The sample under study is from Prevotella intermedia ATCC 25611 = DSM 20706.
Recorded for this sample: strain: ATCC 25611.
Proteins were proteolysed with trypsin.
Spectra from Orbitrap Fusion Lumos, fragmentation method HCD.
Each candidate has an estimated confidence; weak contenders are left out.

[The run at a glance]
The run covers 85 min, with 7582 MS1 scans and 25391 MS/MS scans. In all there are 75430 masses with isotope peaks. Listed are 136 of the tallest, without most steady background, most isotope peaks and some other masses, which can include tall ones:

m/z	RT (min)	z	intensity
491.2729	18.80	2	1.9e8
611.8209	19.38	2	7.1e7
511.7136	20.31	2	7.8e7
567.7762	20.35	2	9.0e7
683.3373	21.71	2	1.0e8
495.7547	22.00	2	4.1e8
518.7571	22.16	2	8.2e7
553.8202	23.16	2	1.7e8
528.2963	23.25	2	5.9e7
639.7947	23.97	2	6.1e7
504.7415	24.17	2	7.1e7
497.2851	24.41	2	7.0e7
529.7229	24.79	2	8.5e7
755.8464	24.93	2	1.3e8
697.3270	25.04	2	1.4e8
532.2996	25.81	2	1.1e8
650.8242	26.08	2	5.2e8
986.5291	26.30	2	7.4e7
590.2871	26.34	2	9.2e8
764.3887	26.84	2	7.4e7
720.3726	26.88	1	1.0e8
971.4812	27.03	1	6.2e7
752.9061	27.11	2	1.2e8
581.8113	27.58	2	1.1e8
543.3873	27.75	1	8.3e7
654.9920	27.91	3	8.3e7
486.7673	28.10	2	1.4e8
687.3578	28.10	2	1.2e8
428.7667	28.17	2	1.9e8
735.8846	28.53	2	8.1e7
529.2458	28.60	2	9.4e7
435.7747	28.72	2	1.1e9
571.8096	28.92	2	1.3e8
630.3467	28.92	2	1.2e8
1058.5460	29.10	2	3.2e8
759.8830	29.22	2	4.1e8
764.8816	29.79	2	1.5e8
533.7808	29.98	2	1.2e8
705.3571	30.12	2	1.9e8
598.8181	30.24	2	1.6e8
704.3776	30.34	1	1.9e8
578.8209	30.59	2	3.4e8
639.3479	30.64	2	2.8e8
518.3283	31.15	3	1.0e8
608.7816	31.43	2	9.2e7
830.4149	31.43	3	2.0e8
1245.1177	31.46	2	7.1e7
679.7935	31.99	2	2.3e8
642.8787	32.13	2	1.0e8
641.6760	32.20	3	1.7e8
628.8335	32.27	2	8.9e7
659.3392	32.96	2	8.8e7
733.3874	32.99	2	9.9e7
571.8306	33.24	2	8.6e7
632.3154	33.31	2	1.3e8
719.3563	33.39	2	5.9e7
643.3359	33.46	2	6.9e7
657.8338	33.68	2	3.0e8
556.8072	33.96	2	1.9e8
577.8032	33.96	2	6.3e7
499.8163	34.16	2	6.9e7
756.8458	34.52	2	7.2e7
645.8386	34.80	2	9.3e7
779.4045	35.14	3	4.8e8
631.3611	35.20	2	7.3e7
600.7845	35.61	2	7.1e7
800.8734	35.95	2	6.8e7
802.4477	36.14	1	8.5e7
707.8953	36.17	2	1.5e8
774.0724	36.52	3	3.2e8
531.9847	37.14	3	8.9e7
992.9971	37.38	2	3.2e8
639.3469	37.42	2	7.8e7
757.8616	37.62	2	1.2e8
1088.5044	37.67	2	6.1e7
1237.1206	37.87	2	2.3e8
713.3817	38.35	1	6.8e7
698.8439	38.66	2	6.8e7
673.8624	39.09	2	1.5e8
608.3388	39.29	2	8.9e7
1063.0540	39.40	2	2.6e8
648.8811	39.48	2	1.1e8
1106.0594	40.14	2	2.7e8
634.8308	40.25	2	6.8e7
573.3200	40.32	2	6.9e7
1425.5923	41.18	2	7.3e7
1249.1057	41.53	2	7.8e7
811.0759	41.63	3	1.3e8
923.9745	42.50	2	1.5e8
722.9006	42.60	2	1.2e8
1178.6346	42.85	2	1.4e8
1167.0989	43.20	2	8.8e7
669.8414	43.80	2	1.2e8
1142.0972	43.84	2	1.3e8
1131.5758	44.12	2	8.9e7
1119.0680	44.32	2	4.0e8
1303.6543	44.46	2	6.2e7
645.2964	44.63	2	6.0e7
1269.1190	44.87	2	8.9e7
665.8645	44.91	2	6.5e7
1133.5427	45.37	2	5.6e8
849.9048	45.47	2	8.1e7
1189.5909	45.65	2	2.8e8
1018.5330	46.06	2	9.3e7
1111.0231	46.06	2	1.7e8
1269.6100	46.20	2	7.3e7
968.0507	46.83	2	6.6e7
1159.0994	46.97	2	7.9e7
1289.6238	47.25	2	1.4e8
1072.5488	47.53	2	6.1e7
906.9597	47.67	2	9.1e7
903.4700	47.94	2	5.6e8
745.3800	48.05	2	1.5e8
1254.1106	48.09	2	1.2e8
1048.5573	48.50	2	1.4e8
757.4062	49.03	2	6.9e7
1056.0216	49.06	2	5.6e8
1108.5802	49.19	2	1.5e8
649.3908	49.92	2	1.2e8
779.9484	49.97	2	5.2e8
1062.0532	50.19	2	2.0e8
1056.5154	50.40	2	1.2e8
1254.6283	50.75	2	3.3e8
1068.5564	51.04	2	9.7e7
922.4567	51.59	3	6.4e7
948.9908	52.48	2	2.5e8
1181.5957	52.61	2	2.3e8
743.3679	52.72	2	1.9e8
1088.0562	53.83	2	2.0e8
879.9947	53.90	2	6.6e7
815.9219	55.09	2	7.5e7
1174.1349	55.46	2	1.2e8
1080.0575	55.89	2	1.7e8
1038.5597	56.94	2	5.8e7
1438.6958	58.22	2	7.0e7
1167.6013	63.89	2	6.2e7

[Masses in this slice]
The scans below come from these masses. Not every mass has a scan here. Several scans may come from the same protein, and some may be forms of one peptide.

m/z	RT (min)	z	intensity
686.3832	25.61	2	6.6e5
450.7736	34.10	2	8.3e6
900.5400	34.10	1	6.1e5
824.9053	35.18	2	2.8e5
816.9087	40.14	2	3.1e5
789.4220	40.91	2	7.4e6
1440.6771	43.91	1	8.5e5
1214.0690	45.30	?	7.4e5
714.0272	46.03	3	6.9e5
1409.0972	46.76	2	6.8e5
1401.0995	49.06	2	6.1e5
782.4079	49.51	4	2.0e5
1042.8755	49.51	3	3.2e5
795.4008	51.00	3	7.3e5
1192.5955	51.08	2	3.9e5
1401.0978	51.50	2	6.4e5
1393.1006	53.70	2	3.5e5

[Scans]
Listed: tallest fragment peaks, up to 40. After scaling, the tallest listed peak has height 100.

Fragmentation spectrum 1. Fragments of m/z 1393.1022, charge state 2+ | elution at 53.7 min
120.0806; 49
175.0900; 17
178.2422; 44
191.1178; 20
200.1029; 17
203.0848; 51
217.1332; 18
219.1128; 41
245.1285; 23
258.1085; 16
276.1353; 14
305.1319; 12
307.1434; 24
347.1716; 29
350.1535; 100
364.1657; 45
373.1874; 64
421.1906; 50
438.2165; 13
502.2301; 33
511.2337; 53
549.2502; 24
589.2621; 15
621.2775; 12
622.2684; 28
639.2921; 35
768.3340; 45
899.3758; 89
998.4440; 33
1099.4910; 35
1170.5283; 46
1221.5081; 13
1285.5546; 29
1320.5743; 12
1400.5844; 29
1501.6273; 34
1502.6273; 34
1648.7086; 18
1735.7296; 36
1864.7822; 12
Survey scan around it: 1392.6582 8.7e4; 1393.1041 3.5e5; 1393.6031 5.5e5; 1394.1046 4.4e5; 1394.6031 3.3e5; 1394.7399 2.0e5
Explained peaks: y2 +C[Carbamidomethyl]K = 307.1434; y3 +G = 364.1657; y4 +F = 511.2337; y5 +Q = 639.2921; y6 +E = 768.3340; y7 +M = 899.3758; y8 +V = 998.4440; y9 +T = 1099.4910; y10 +A = 1170.5283; y11 +D = 1285.5546; y12 +D = 1400.5844; y13 +T = 1501.6273; y14 +F = 1648.7086; y15 +S = 1735.7296; y16 +E = 1864.7822; b2 +MA = 203.0848; b3 +F = 350.1535; b4 +A = 421.1906; b5 +Q = 549.2502; y5-NH3 = 622.2684; a2 = 175.0900; AF-CO internal = 191.1178; AQ internal = 200.1029; PF-CO internal = 217.1332; AF internal = 219.1128; PF internal = 245.1285; QE internal = 258.1085; FQ internal = 276.1353; FAQ internal = 347.1716; QPF internal = 373.1874; PFQE internal = 502.2301; PFQES internal = 589.2621; imm F = 120.0806; y13 M+1 = 1502.6273
Best candidate: MAFAQPFQESFTDDATVMEQFGC[Carbamidomethyl]K [0.99]

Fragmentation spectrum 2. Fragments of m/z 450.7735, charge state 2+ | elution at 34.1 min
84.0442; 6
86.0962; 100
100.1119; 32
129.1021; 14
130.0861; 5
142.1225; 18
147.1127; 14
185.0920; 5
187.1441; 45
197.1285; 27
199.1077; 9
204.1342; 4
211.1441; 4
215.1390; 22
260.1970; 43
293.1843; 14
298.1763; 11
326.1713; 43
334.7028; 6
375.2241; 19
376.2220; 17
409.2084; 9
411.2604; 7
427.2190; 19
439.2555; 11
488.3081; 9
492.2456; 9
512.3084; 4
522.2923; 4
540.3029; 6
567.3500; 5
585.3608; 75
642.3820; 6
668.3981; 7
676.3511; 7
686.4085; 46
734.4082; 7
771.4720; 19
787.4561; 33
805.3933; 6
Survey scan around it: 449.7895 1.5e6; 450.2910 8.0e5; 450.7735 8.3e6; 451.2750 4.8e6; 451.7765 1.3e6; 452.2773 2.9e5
Explained peaks: y1 +K = 147.1127; y2 +L = 260.1970; y3 +D = 375.2241; y4 +L = 488.3081; y5 +P = 585.3608; y5(2+) = 293.1843; y6 +T = 686.4085; y7 +T = 787.4561; b2 +IT = 215.1390; y1-H2O = 129.1021; y1-NH3 = 130.0861; y5-H2O = 567.3500; y6-H2O = 668.3981; y6-H2O(2+) = 334.7028; b2-H2O = 197.1285; b3-H2O = 298.1763; a2 = 187.1441; TP internal = 199.1077; PL internal = 211.1441; PLD internal = 326.1713; TPLD internal = 427.2190; PLDL internal = 439.2555; imm L/I = 86.0962
Best candidate: ITTPLDLK [0.99]

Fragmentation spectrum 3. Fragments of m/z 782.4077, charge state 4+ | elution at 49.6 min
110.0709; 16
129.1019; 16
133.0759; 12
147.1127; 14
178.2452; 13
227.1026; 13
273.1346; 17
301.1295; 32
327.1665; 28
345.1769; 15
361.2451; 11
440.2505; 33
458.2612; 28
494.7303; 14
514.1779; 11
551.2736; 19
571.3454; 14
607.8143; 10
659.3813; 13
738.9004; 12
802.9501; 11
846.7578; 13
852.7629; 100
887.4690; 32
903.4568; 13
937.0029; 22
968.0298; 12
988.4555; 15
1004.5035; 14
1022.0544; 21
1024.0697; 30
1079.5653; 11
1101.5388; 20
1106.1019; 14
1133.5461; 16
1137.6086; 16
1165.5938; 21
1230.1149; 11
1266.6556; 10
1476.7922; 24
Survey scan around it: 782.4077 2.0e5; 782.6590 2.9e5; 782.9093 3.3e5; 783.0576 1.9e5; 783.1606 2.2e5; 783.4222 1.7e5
Explained peaks: y1 +K = 147.1127; y3 +TI = 361.2451; y12(2+) = 659.3813; y16(2+) = 887.4690; y17(2+) +V = 937.0029; y19(2+) +GL = 1022.0544; y20(2+) +D = 1079.5653; y22(2+) +GD = 1165.5938; y23(2+) +E = 1230.1149; y24(3+) +P = 852.7629; b4 = 345.1769; b5 +L = 458.2612; b6 +I = 571.3454; y1-H2O = 129.1019; b4-H2O = 327.1665; b5-H2O = 440.2505; b22-NH3(2+) = 1101.5388; PE internal = 227.1026; PEGDD internal = 514.1779; imm H = 110.0709
Best candidate: SGLSLIPEGDDGLVGFHDGVRPFVSVDTIK [0.90]

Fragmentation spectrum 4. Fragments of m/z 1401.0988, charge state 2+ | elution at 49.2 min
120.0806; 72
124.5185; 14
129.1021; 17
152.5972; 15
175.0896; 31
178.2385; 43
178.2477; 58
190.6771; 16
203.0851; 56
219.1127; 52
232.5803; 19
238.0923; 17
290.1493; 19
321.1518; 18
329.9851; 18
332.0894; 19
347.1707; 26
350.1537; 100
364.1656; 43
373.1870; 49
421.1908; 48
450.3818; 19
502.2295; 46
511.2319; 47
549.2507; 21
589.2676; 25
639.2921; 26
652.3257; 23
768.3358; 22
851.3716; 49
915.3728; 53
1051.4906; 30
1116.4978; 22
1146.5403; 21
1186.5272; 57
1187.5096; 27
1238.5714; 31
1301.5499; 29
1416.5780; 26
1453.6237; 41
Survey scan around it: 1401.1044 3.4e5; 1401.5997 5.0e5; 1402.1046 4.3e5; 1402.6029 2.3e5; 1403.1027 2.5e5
Against scan 1, the neutral mass is about 15.99 Da heavier. Shared peaks include scan 1's b2, b3, b4, b5, y3, y4, y5 and y6. Shifted by that mass: that scan's y7 to 915.3728, y10 to 1186.5272, y11 to 1301.5499, y12 to 1416.5780.
Explained peaks: y3 +GC[Carbamidomethyl]K = 364.1656; y4 +F = 511.2319; y5 +Q = 639.2921; y6 +E = 768.3358; y7 +M[Oxidation] = 915.3728; y10 +ATV = 1186.5272; y11 +D = 1301.5499; y12 +D = 1416.5780; b2 +MA = 203.0851; b3 +F = 350.1537; b4 +A = 421.1908; b5 +Q = 549.2507; y1-H2O = 129.1021; y7-CH4SO = 851.3716; y9-CH4SO = 1051.4906; y13-CH4SO = 1453.6237; a2 = 175.0896; AF internal = 219.1127; AFA internal = 290.1493; FAQ internal = 347.1707; QPF internal = 373.1870; PFQE internal = 502.2295; imm F = 120.0806
Best candidate: MAFAQPFQESFTDDATVM[Oxidation]EQFGC[Carbamidomethyl]K [0.99]

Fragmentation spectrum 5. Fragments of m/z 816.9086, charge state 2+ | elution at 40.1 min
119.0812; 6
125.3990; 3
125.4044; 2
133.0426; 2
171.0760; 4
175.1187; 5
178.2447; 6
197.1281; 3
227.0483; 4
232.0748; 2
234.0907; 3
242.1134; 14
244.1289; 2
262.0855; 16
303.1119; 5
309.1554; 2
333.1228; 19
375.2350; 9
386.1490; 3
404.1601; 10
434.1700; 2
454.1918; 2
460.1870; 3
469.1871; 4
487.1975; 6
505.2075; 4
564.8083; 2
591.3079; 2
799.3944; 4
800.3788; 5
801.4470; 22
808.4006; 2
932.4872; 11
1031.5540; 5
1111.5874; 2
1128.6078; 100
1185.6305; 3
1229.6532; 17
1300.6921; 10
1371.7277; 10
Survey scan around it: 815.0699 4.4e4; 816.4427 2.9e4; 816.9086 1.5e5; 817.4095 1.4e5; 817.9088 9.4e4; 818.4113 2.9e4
Explained peaks: y1 +R = 175.1187; y3 +SL = 375.2350; y5 +TD = 591.3079; y7 +PI = 801.4470; y8 +M = 932.4872; y9 +V = 1031.5540; y10 +P = 1128.6078; y10(2+) = 564.8083; y11 +T = 1229.6532; y12 +A = 1300.6921; y13 +A = 1371.7277; b2 +TC[Carbamidomethyl] = 262.0855; b3 +A = 333.1228; b4 +A = 404.1601; b5 +T = 505.2075; y10-NH3 = 1111.5874; b4-H2O = 386.1490; b5-H2O = 487.1975; a2 = 234.0907; precursor-NH3(2+) = 808.4006; PV internal = 197.1281; C[Carbamidomethyl]A internal = 232.0748; AAT internal = 244.1289; C[Carbamidomethyl]AA internal = 303.1119; imm C(cam) = 133.0426
Best candidate: TC[Carbamidomethyl]AATPVMPITDSLR [0.99]

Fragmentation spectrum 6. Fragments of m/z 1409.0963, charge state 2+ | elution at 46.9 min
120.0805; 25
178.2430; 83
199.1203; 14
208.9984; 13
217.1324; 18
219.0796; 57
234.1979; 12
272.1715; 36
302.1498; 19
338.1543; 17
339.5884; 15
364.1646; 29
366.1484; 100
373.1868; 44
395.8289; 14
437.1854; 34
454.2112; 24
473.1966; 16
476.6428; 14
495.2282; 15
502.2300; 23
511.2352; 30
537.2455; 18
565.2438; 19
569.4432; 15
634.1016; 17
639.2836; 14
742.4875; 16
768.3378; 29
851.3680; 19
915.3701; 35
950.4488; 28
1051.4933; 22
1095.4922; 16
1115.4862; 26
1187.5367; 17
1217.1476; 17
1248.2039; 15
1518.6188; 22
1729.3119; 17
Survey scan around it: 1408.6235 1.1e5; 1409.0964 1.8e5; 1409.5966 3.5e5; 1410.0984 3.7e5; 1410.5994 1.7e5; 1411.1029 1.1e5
Compared with scan 4, the neutral mass is about 15.99 Da heavier. The peaks in common include scan 4's y3, y4, y6 and y7. Moved by the same mass: that scan's b2 to 219.0796, b3 to 366.1484, b4 to 437.1854, b5 to 565.2438.
Explained peaks: y3 +GC[Carbamidomethyl]K = 364.1646; y4 +F = 511.2352; y6 +EQ = 768.3378; y7 +M[Oxidation] = 915.3701; y9 +TV = 1115.4862; b2 +M[Oxidation]A = 219.0796; b3 +F = 366.1484; b4 +A = 437.1854; b5 +Q = 565.2438; y7-CH4SO = 851.3680; y9-CH4SO = 1051.4933; b3-CH4SO = 302.1498; b4-CH4SO = 373.1868; a3 = 338.1543; a5 = 537.2455; PFQE internal = 502.2300; imm F = 120.0805
Best candidate: M[Oxidation]AFAQPFQESFTDDATVM[Oxidation]EQFGC[Carbamidomethyl]K [0.90]

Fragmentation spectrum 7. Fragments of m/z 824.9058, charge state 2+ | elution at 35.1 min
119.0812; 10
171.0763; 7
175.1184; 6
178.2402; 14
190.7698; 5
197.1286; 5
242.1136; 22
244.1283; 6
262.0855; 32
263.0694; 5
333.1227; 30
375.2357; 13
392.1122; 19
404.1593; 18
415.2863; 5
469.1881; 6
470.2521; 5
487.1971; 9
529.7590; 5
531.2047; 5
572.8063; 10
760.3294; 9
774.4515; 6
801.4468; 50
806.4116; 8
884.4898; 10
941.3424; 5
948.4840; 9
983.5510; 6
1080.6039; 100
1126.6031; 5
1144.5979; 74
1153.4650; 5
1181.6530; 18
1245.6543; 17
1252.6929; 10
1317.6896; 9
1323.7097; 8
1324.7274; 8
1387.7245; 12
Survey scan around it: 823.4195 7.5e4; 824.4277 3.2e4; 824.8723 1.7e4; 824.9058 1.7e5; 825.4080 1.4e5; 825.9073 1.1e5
Against scan 5, the neutral mass is about 15.99 Da heavier. Recurring here: scan 5's b2, b3, b4, y1, y3 and y7. Moved by the same mass, divided by the ion's charge: scan 5's y8 to 948.4840, y10 to 1144.5979, y10(2+) to 572.8063, y11 to 1245.6543, y13 to 1387.7245.
Explained peaks: y1 +R = 175.1184; y3 +SL = 375.2357; y7 = 801.4468; y8 +M[Oxidation] = 948.4840; y10 +PV = 1144.5979; y10(2+) = 572.8063; y11 +T = 1245.6543; y13 +AA = 1387.7245; b2 +TC[Carbamidomethyl] = 262.0855; b3 +A = 333.1227; b4 +A = 404.1593; y8-CH4SO = 884.4898; y9-CH4SO = 983.5510; y10-CH4SO = 1080.6039; y10-H2O = 1126.6031; y11-CH4SO = 1181.6530; y12-CH4SO = 1252.6929; b5-H2O = 487.1971; PV internal = 197.1286; AAT internal = 244.1283
Best candidate: TC[Carbamidomethyl]AATPVM[Oxidation]PITDSLR [0.99]

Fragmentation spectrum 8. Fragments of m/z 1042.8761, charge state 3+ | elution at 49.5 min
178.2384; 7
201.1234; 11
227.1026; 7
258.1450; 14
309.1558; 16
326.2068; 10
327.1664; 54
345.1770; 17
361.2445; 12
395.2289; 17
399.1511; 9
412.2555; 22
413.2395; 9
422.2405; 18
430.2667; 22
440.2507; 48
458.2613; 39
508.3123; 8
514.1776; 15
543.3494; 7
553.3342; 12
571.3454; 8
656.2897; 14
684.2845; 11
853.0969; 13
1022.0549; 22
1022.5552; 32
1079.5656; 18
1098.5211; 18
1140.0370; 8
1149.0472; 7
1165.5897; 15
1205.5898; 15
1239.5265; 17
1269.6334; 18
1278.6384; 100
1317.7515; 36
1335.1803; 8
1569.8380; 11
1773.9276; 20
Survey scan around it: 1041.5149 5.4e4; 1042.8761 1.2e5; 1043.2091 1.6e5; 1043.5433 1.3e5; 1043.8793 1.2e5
The same neutral mass as scan 3, in a different charge state and at about the same time. Shared peaks include that scan's b4, b5, b6, y3, y19(2+), y20(2+) and y22(2+).
Explained peaks: y3 +TIK = 361.2445; y12 = 1317.7515; y14 +HD = 1569.8380; y16 +GF = 1773.9276; y19(2+) +GLV = 1022.0549; y20(2+) +D = 1079.5656; y22(2+) +GD = 1165.5897; y24(2+) +PE = 1278.6384; y25(2+) +I = 1335.1803; b3 +SGL = 258.1450; b4 +S = 345.1770; b5 +L = 458.2613; b6 +I = 571.3454; y24-H2O(2+) = 1269.6334; b4-H2O = 327.1664; b5-H2O = 440.2507; b6-H2O = 553.3342; a5 = 430.2667; a6 = 543.3494; LS internal = 201.1234; PE internal = 227.1026; PEGD internal = 399.1511; PEGDD internal = 514.1776; y19(2+) M+1 = 1022.5552
Best candidate: SGLSLIPEGDDGLVGFHDGVRPFVSVDTIK [0.90]

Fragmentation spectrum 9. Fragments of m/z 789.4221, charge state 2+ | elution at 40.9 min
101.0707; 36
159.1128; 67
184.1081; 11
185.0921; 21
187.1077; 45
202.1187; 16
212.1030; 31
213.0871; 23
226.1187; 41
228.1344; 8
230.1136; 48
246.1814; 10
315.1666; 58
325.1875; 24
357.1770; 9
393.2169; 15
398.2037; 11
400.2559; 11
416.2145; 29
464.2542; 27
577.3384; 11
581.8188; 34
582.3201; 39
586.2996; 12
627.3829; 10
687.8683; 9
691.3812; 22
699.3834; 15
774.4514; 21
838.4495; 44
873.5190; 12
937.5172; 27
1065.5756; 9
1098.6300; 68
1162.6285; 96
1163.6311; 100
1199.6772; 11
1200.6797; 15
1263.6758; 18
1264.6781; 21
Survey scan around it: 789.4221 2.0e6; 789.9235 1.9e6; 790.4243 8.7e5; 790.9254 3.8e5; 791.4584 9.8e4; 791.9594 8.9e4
Explained peaks: y2 +VK = 246.1814; y3 +M[Oxidation] = 393.2169; y4 +A = 464.2542; y5 +I = 577.3384; y6 +N = 691.3812; y7 +F = 838.4495; y8 +V = 937.5172; y9 +Q = 1065.5756; y10 +P = 1162.6285; y10(2+) = 581.8188; y11 +T = 1263.6758; b2 +SV = 187.1077; b3 +Q = 315.1666; b4 +T = 416.2145; y4-CH4SO = 400.2559; y6-CH4SO = 627.3829; y7-CH4SO = 774.4514; y8-CH4SO = 873.5190; y10-CH4SO = 1098.6300; y11-CH4SO = 1199.6772; b4-H2O = 398.2037; a2 = 159.1128; QT-CO internal = 202.1187; QT-H2O internal = 212.1030; PQ internal = 226.1187; VQ internal = 228.1344; QT internal = 230.1136; PQV internal = 325.1875; PQVFN internal = 586.2996; PQVFNI internal = 699.3834; imm Q = 101.0707; y10(2+) M+1 = 582.3201; y10 M+1 = 1163.6311; y11-CH4SO M+1 = 1200.6797; y11 M+1 = 1264.6781
Best candidate: SVQTPQVFNIAM[Oxidation]VK [0.99]

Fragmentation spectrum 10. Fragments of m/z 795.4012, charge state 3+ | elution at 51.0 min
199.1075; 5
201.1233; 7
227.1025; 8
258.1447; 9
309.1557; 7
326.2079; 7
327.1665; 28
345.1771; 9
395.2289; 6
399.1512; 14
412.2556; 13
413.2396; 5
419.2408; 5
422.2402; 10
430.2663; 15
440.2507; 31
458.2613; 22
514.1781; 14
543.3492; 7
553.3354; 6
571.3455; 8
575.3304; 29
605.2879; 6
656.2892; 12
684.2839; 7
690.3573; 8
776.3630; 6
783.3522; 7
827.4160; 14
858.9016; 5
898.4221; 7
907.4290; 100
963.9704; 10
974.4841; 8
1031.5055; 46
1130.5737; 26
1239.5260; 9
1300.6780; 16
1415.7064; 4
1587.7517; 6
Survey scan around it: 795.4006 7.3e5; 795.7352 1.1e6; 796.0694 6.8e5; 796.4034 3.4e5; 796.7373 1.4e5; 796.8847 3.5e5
Against scan 3, this peptide measures about 742.42 Da lighter. Recurring here: that scan's b4, b5 and b6. Moved by the same mass, divided by the ion's charge: scan 3's y23(2+) to 858.9016 (y16(2+) here).
Explained peaks: y3 +RPF = 419.2408; y5 +GV = 575.3304; y6 +D = 690.3573; y7 +H = 827.4160; y8 +F = 974.4841; y9 +G = 1031.5055; y10 +V = 1130.5737; y12 +GL = 1300.6780; y13 +D = 1415.7064; y15 +GD = 1587.7517; y16(2+) +E = 858.9016; y17(2+) +P = 907.4290; y18(2+) +I = 963.9704; b3 +SGL = 258.1447; b4 +S = 345.1771; b5 +L = 458.2613; b6 +I = 571.3455; y17-H2O(2+) = 898.4221; b4-H2O = 327.1665; b5-H2O = 440.2507; b6-H2O = 553.3354; a5 = 430.2663; a6 = 543.3492; PE-CO internal = 199.1075; LS internal = 201.1233; PE internal = 227.1025; PEGD internal = 399.1512; PEGDD internal = 514.1781
Best candidate: SGLSLIPEGDDGLVGFHDGVRPF [0.99]

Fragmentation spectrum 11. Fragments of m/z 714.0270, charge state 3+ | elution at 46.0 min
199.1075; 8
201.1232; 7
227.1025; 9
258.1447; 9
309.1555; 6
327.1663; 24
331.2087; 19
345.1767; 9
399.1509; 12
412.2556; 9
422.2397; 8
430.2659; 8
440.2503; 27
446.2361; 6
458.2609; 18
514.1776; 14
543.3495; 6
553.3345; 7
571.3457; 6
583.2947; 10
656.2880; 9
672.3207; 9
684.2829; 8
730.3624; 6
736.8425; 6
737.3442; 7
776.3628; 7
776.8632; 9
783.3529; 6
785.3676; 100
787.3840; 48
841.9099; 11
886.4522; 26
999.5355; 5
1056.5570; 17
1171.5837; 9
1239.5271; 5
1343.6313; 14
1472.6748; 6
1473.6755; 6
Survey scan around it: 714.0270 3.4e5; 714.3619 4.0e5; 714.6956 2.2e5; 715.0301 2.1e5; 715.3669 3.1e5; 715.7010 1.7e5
Against scan 10, this peptide measures about 244.12 Da lighter. Recurring here: scan 10's b3, b4, b5 and b6. Moved by the same mass: that scan's y5 to 331.2087 (y3 here), y6 to 446.2361 (y4 here), y7 to 583.2947 (y5 here), y8 to 730.3624 (y6 here), y9 to 787.3840 (y7 here).
Explained peaks: y3 +GVR = 331.2087; y4 +D = 446.2361; y5 +H = 583.2947; y6 +F = 730.3624; y7 +G = 787.3840; y8 +V = 886.4522; y9 +L = 999.5355; y10 +G = 1056.5570; y11 +D = 1171.5837; y13 +GD = 1343.6313; y13(2+) = 672.3207; y14 +E = 1472.6748; y14(2+) = 736.8425; y15(2+) +P = 785.3676; y16(2+) +I = 841.9099; b3 +SGL = 258.1447; b4 +S = 345.1767; b5 +L = 458.2609; b6 +I = 571.3457; y15-H2O(2+) = 776.3628; b4-H2O = 327.1663; b5-H2O = 440.2503; b6-H2O = 553.3345; a5 = 430.2659; a6 = 543.3495; PE-CO internal = 199.1075; LS internal = 201.1232; PE internal = 227.1025; PEGD internal = 399.1509; PEGDD internal = 514.1776; y14(2+) M+1 = 737.3442; y15-H2O(2+) M+1 = 776.8632; y14 M+1 = 1473.6755
Best candidate: SGLSLIPEGDDGLVGFHDGVR [0.99]

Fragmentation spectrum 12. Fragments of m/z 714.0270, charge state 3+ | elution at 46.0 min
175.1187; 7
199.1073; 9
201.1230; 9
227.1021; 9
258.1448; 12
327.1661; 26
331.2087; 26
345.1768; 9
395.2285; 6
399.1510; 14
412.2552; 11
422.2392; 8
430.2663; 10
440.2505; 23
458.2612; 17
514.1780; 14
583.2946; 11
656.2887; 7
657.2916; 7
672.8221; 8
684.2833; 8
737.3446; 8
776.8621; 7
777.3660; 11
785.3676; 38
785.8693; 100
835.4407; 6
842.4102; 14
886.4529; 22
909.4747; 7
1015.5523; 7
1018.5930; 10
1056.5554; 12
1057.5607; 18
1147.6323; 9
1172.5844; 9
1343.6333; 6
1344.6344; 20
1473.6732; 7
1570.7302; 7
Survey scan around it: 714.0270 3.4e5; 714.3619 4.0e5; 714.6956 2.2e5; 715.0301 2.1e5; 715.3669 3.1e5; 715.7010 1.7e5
Same precursor as scan 11 and at about the same time. Recurring here: that scan's b4, b5, y3, y5, y8, y10, y13 and y15(2+).
Explained peaks: y1 +R = 175.1187; y3 +GV = 331.2087; y5 +HD = 583.2946; y8 +VGF = 886.4529; y10 +GL = 1056.5554; y13 +GDD = 1343.6333; y15(2+) +PE = 785.3676; b3 +SGL = 258.1448; b4 +S = 345.1768; b5 +L = 458.2612; y15-NH3(2+) = 776.8621; b4-H2O = 327.1661; b5-H2O = 440.2505; a5 = 430.2663; PEGD internal = 399.1510; PEGDD internal = 514.1780; y15-NH3(2+) M+1 = 777.3660
Best candidate: SGLSLIPEGDDGLVGFHDGVR [0.99]

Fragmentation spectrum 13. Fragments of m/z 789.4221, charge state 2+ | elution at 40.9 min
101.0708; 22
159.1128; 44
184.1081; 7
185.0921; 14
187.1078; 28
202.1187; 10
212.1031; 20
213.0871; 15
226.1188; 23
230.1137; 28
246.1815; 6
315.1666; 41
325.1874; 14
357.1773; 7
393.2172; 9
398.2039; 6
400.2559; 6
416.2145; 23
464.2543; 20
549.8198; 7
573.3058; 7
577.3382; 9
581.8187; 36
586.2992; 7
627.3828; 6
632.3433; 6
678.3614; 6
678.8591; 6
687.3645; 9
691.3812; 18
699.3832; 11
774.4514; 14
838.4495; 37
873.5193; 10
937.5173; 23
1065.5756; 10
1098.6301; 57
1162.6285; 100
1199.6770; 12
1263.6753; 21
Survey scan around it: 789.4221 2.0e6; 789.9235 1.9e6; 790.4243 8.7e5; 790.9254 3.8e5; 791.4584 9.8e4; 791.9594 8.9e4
The same precursor as scan 9 and at about the same time. The peaks in common include that scan's y5, y6, y7, y8, y9, y10, y10(2+) and y11.
Explained peaks: y2 +VK = 246.1815; y3 +M[Oxidation] = 393.2172; y4 +A = 464.2543; y5 +I = 577.3382; y6 +N = 691.3812; y7 +F = 838.4495; y8 +V = 937.5173; y9 +Q = 1065.5756; y10 +P = 1162.6285; y10(2+) = 581.8187; y11 +T = 1263.6753; y11(2+) = 632.3433; b2 +SV = 187.1078; b3 +Q = 315.1666; b4 +T = 416.2145; y4-CH4SO = 400.2559; y6-CH4SO = 627.3828; y7-CH4SO = 774.4514; y8-CH4SO = 873.5193; y10-CH4SO = 1098.6301; y10-CH4SO(2+) = 549.8198; y10-NH3(2+) = 573.3058; y11-CH4SO = 1199.6770; y12-H2O(2+) = 687.3645; b4-H2O = 398.2039; a2 = 159.1128; QT-CO internal = 202.1187; QT-H2O internal = 212.1031; PQ internal = 226.1188; QT internal = 230.1137; PQV internal = 325.1874; PQVFN internal = 586.2992; PQVFNI internal = 699.3832; imm Q = 101.0708
Best candidate: SVQTPQVFNIAM[Oxidation]VK [0.99]

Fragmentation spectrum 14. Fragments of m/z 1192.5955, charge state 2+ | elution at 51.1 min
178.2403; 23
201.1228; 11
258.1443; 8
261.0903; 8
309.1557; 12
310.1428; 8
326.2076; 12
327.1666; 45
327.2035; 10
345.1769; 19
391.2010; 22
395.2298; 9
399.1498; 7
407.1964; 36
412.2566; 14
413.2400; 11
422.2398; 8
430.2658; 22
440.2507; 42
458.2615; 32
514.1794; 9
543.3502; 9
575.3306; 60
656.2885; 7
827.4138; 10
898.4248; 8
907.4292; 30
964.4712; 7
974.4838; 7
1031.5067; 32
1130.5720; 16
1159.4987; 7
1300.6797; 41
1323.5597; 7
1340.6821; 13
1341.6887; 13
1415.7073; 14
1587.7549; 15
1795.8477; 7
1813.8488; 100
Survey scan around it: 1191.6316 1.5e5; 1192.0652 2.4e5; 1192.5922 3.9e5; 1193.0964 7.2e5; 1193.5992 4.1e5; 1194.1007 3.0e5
Same neutral mass as scan 10, at another charge and at about the same time. Recurring here: that scan's y7, y8, y9, y10, y12, y13, y15 and y17(2+).
Explained peaks: y5 = 575.3306; y7 +HD = 827.4138; y8 +F = 974.4838; y9 +G = 1031.5067; y10 +V = 1130.5720; y12 +GL = 1300.6797; y13 +D = 1415.7073; y15 +GD = 1587.7549; y17 +PE = 1813.8488; y17(2+) = 907.4292; b3 +SGL = 258.1443; b4 +S = 345.1769; b5 +L = 458.2615; y17-H2O = 1795.8477; y17-H2O(2+) = 898.4248; b4-H2O = 327.1666; b5-H2O = 440.2507; a5 = 430.2658; LS internal = 201.1228; GLVG internal = 327.2035; PEGD internal = 399.1498; PEGDD internal = 514.1794
Best candidate: SGLSLIPEGDDGLVGFHDGVRPF [0.99]

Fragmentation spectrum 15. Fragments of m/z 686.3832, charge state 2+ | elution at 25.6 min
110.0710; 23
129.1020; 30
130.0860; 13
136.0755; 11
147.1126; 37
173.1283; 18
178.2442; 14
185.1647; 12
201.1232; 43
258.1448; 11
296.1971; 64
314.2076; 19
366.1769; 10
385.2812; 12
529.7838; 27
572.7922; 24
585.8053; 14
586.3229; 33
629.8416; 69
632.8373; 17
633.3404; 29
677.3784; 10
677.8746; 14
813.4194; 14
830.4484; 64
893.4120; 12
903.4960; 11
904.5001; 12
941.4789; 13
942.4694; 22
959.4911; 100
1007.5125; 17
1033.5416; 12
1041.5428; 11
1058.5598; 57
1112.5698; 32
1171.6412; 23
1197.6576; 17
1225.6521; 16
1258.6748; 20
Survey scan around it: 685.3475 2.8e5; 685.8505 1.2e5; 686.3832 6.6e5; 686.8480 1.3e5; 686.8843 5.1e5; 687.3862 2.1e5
Explained peaks: y1 +K = 147.1126; y7 = 830.4484; y8 +E = 959.4911; y9 +V = 1058.5598; y9(2+) = 529.7838; y10 +L = 1171.6412; y10(2+) = 586.3229; y11 +S = 1258.6748; y11(2+) = 629.8416; b2 +IS = 201.1232; b3 +L = 314.2076; b10 = 1112.5698; b11 +I = 1225.6521; y1-H2O = 129.1020; y1-NH3 = 130.0860; y7-NH3 = 813.4194; y8-H2O = 941.4789; y8-NH3 = 942.4694; b3-H2O = 296.1971; a2 = 173.1283; a11 = 1197.6576; precursor-H2O(2+) = 677.3784; precursor-NH3(2+) = 677.8746
Best candidate: ISLVEGNRENIK [0.99]

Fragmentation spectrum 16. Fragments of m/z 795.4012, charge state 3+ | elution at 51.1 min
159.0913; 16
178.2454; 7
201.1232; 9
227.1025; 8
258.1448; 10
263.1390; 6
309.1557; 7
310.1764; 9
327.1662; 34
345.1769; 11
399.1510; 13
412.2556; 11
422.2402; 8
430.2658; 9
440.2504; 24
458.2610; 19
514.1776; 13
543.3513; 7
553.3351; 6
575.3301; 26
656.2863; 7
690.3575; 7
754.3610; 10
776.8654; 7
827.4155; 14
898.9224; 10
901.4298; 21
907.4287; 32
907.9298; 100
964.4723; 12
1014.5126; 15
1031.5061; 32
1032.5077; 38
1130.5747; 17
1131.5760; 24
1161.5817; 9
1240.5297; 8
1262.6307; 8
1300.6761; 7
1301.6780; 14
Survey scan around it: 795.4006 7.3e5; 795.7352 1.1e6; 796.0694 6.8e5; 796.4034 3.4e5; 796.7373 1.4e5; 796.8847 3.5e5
Same precursor as scan 10 and at about the same time. The peaks in common include scan 10's b5, y5, y6, y7, y9, y10, y12 and y17(2+).
Explained peaks: y2 +PF = 263.1390; y5 +GVR = 575.3301; y6 +D = 690.3575; y7 +H = 827.4155; y9 +GF = 1031.5061; y10 +V = 1130.5747; y12 +GL = 1300.6761; y17(2+) = 907.4287; b3 +SGL = 258.1448; b4 +S = 345.1769; b5 +L = 458.2610; y17-NH3(2+) = 898.9224; b4-H2O = 327.1662; b5-H2O = 440.2504; b6-H2O = 553.3351; a5 = 430.2658; PEGD internal = 399.1510; PEGDD internal = 514.1776; y9 M+1 = 1032.5077
Best candidate: SGLSLIPEGDDGLVGFHDGVRPF [0.99]

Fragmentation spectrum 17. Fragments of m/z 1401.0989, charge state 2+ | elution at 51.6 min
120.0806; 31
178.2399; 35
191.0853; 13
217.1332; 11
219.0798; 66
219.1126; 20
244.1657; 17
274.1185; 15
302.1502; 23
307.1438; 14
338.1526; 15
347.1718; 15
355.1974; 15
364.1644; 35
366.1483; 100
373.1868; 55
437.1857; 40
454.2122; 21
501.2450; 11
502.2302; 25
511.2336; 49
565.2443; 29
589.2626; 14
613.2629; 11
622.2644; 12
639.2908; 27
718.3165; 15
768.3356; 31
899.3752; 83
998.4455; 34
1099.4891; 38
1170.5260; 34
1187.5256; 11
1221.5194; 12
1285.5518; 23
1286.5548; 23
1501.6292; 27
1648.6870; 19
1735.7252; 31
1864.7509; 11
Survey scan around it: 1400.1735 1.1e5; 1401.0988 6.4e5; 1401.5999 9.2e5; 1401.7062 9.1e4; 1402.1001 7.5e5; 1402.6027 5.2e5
The same precursor as scan 4, but 2 min later. A modification may sit on another residue here, which would move the fragments between the two sites. Recurring here: that scan's y3, y4, y5 and y6.
Explained peaks: y2 +C[Carbamidomethyl]K = 307.1438; y3 +G = 364.1644; y4 +F = 511.2336; y5 +Q = 639.2908; y6 +E = 768.3356; y7 +M = 899.3752; y8 +V = 998.4455; y9 +T = 1099.4891; y10 +A = 1170.5260; y11 +D = 1285.5518; y13 +TD = 1501.6292; y14 +F = 1648.6870; y15 +S = 1735.7252; b2 +M[Oxidation]A = 219.0798; b3 +F = 366.1483; b4 +A = 437.1857; b5 +Q = 565.2443; y5-NH3 = 622.2644; b3-CH4SO = 302.1502; b4-CH4SO = 373.1868; b5-CH4SO = 501.2450; a2 = 191.0853; a3 = 338.1526; AF internal = 219.1126; FAQ internal = 347.1718; PFQE internal = 502.2302; PFQES internal = 589.2626; imm F = 120.0806; y11 M+1 = 1286.5548
Best candidate: M[Oxidation]AFAQPFQESFTDDATVMEQFGC[Carbamidomethyl]K [0.99]

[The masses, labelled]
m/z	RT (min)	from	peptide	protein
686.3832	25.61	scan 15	ISLVEGNRENIK	2-C-methyl-D-erythritol 4-phosphate cytidylyltransferase (A0AAD1BHL6)
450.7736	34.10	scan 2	ITTPLDLK	2-C-methyl-D-erythritol 4-phosphate cytidylyltransferase (A0AAD1BHL6)
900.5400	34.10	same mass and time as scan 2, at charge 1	ITTPLDLK	2-C-methyl-D-erythritol 4-phosphate cytidylyltransferase (A0AAD1BHL6)
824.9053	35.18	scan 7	TC[Carbamidomethyl]AATPVM[Oxidation]PITDSLR	2-C-methyl-D-erythritol 4-phosphate cytidylyltransferase (A0AAD1BHL6)
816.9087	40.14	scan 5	TC[Carbamidomethyl]AATPVMPITDSLR	2-C-methyl-D-erythritol 4-phosphate cytidylyltransferase (A0AAD1BHL6)
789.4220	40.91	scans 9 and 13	SVQTPQVFNIAM[Oxidation]VK	2-C-methyl-D-erythritol 4-phosphate cytidylyltransferase (A0AAD1BHL6)
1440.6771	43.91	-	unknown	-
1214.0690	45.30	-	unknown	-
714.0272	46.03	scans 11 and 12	SGLSLIPEGDDGLVGFHDGVR	2-C-methyl-D-erythritol 4-phosphate cytidylyltransferase (A0AAD1BHL6)
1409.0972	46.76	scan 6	M[Oxidation]AFAQPFQESFTDDATVM[Oxidation]EQFGC[Carbamidomethyl]K	2-C-methyl-D-erythritol 4-phosphate cytidylyltransferase (A0AAD1BHL6)
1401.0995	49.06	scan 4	MAFAQPFQESFTDDATVM[Oxidation]EQFGC[Carbamidomethyl]K	2-C-methyl-D-erythritol 4-phosphate cytidylyltransferase (A0AAD1BHL6)
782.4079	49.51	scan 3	SGLSLIPEGDDGLVGFHDGVRPFVSVDTIK	2-C-methyl-D-erythritol 4-phosphate cytidylyltransferase (A0AAD1BHL6)
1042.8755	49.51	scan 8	SGLSLIPEGDDGLVGFHDGVRPFVSVDTIK	2-C-methyl-D-erythritol 4-phosphate cytidylyltransferase (A0AAD1BHL6)
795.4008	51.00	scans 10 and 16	SGLSLIPEGDDGLVGFHDGVRPF	2-C-methyl-D-erythritol 4-phosphate cytidylyltransferase (A0AAD1BHL6)
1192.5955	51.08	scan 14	SGLSLIPEGDDGLVGFHDGVRPF	2-C-methyl-D-erythritol 4-phosphate cytidylyltransferase (A0AAD1BHL6)
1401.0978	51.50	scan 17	M[Oxidation]AFAQPFQESFTDDATVMEQFGC[Carbamidomethyl]K	2-C-methyl-D-erythritol 4-phosphate cytidylyltransferase (A0AAD1BHL6)
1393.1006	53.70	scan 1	MAFAQPFQESFTDDATVMEQFGC[Carbamidomethyl]K	2-C-methyl-D-erythritol 4-phosphate cytidylyltransferase (A0AAD1BHL6)

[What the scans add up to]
- Scans 1, 2, 3, 4, 5, 6, 7, 8, 9, 10, 11, 12, 13, 14, 15, 16 and 17: 8 peptides of 2-C-methyl-D-erythritol 4-phosphate cytidylyltransferase (PI172_0493, A0AAD1BHL6). These scans cover residues 74-103, 112-126 and 144-201 of its 210 residues.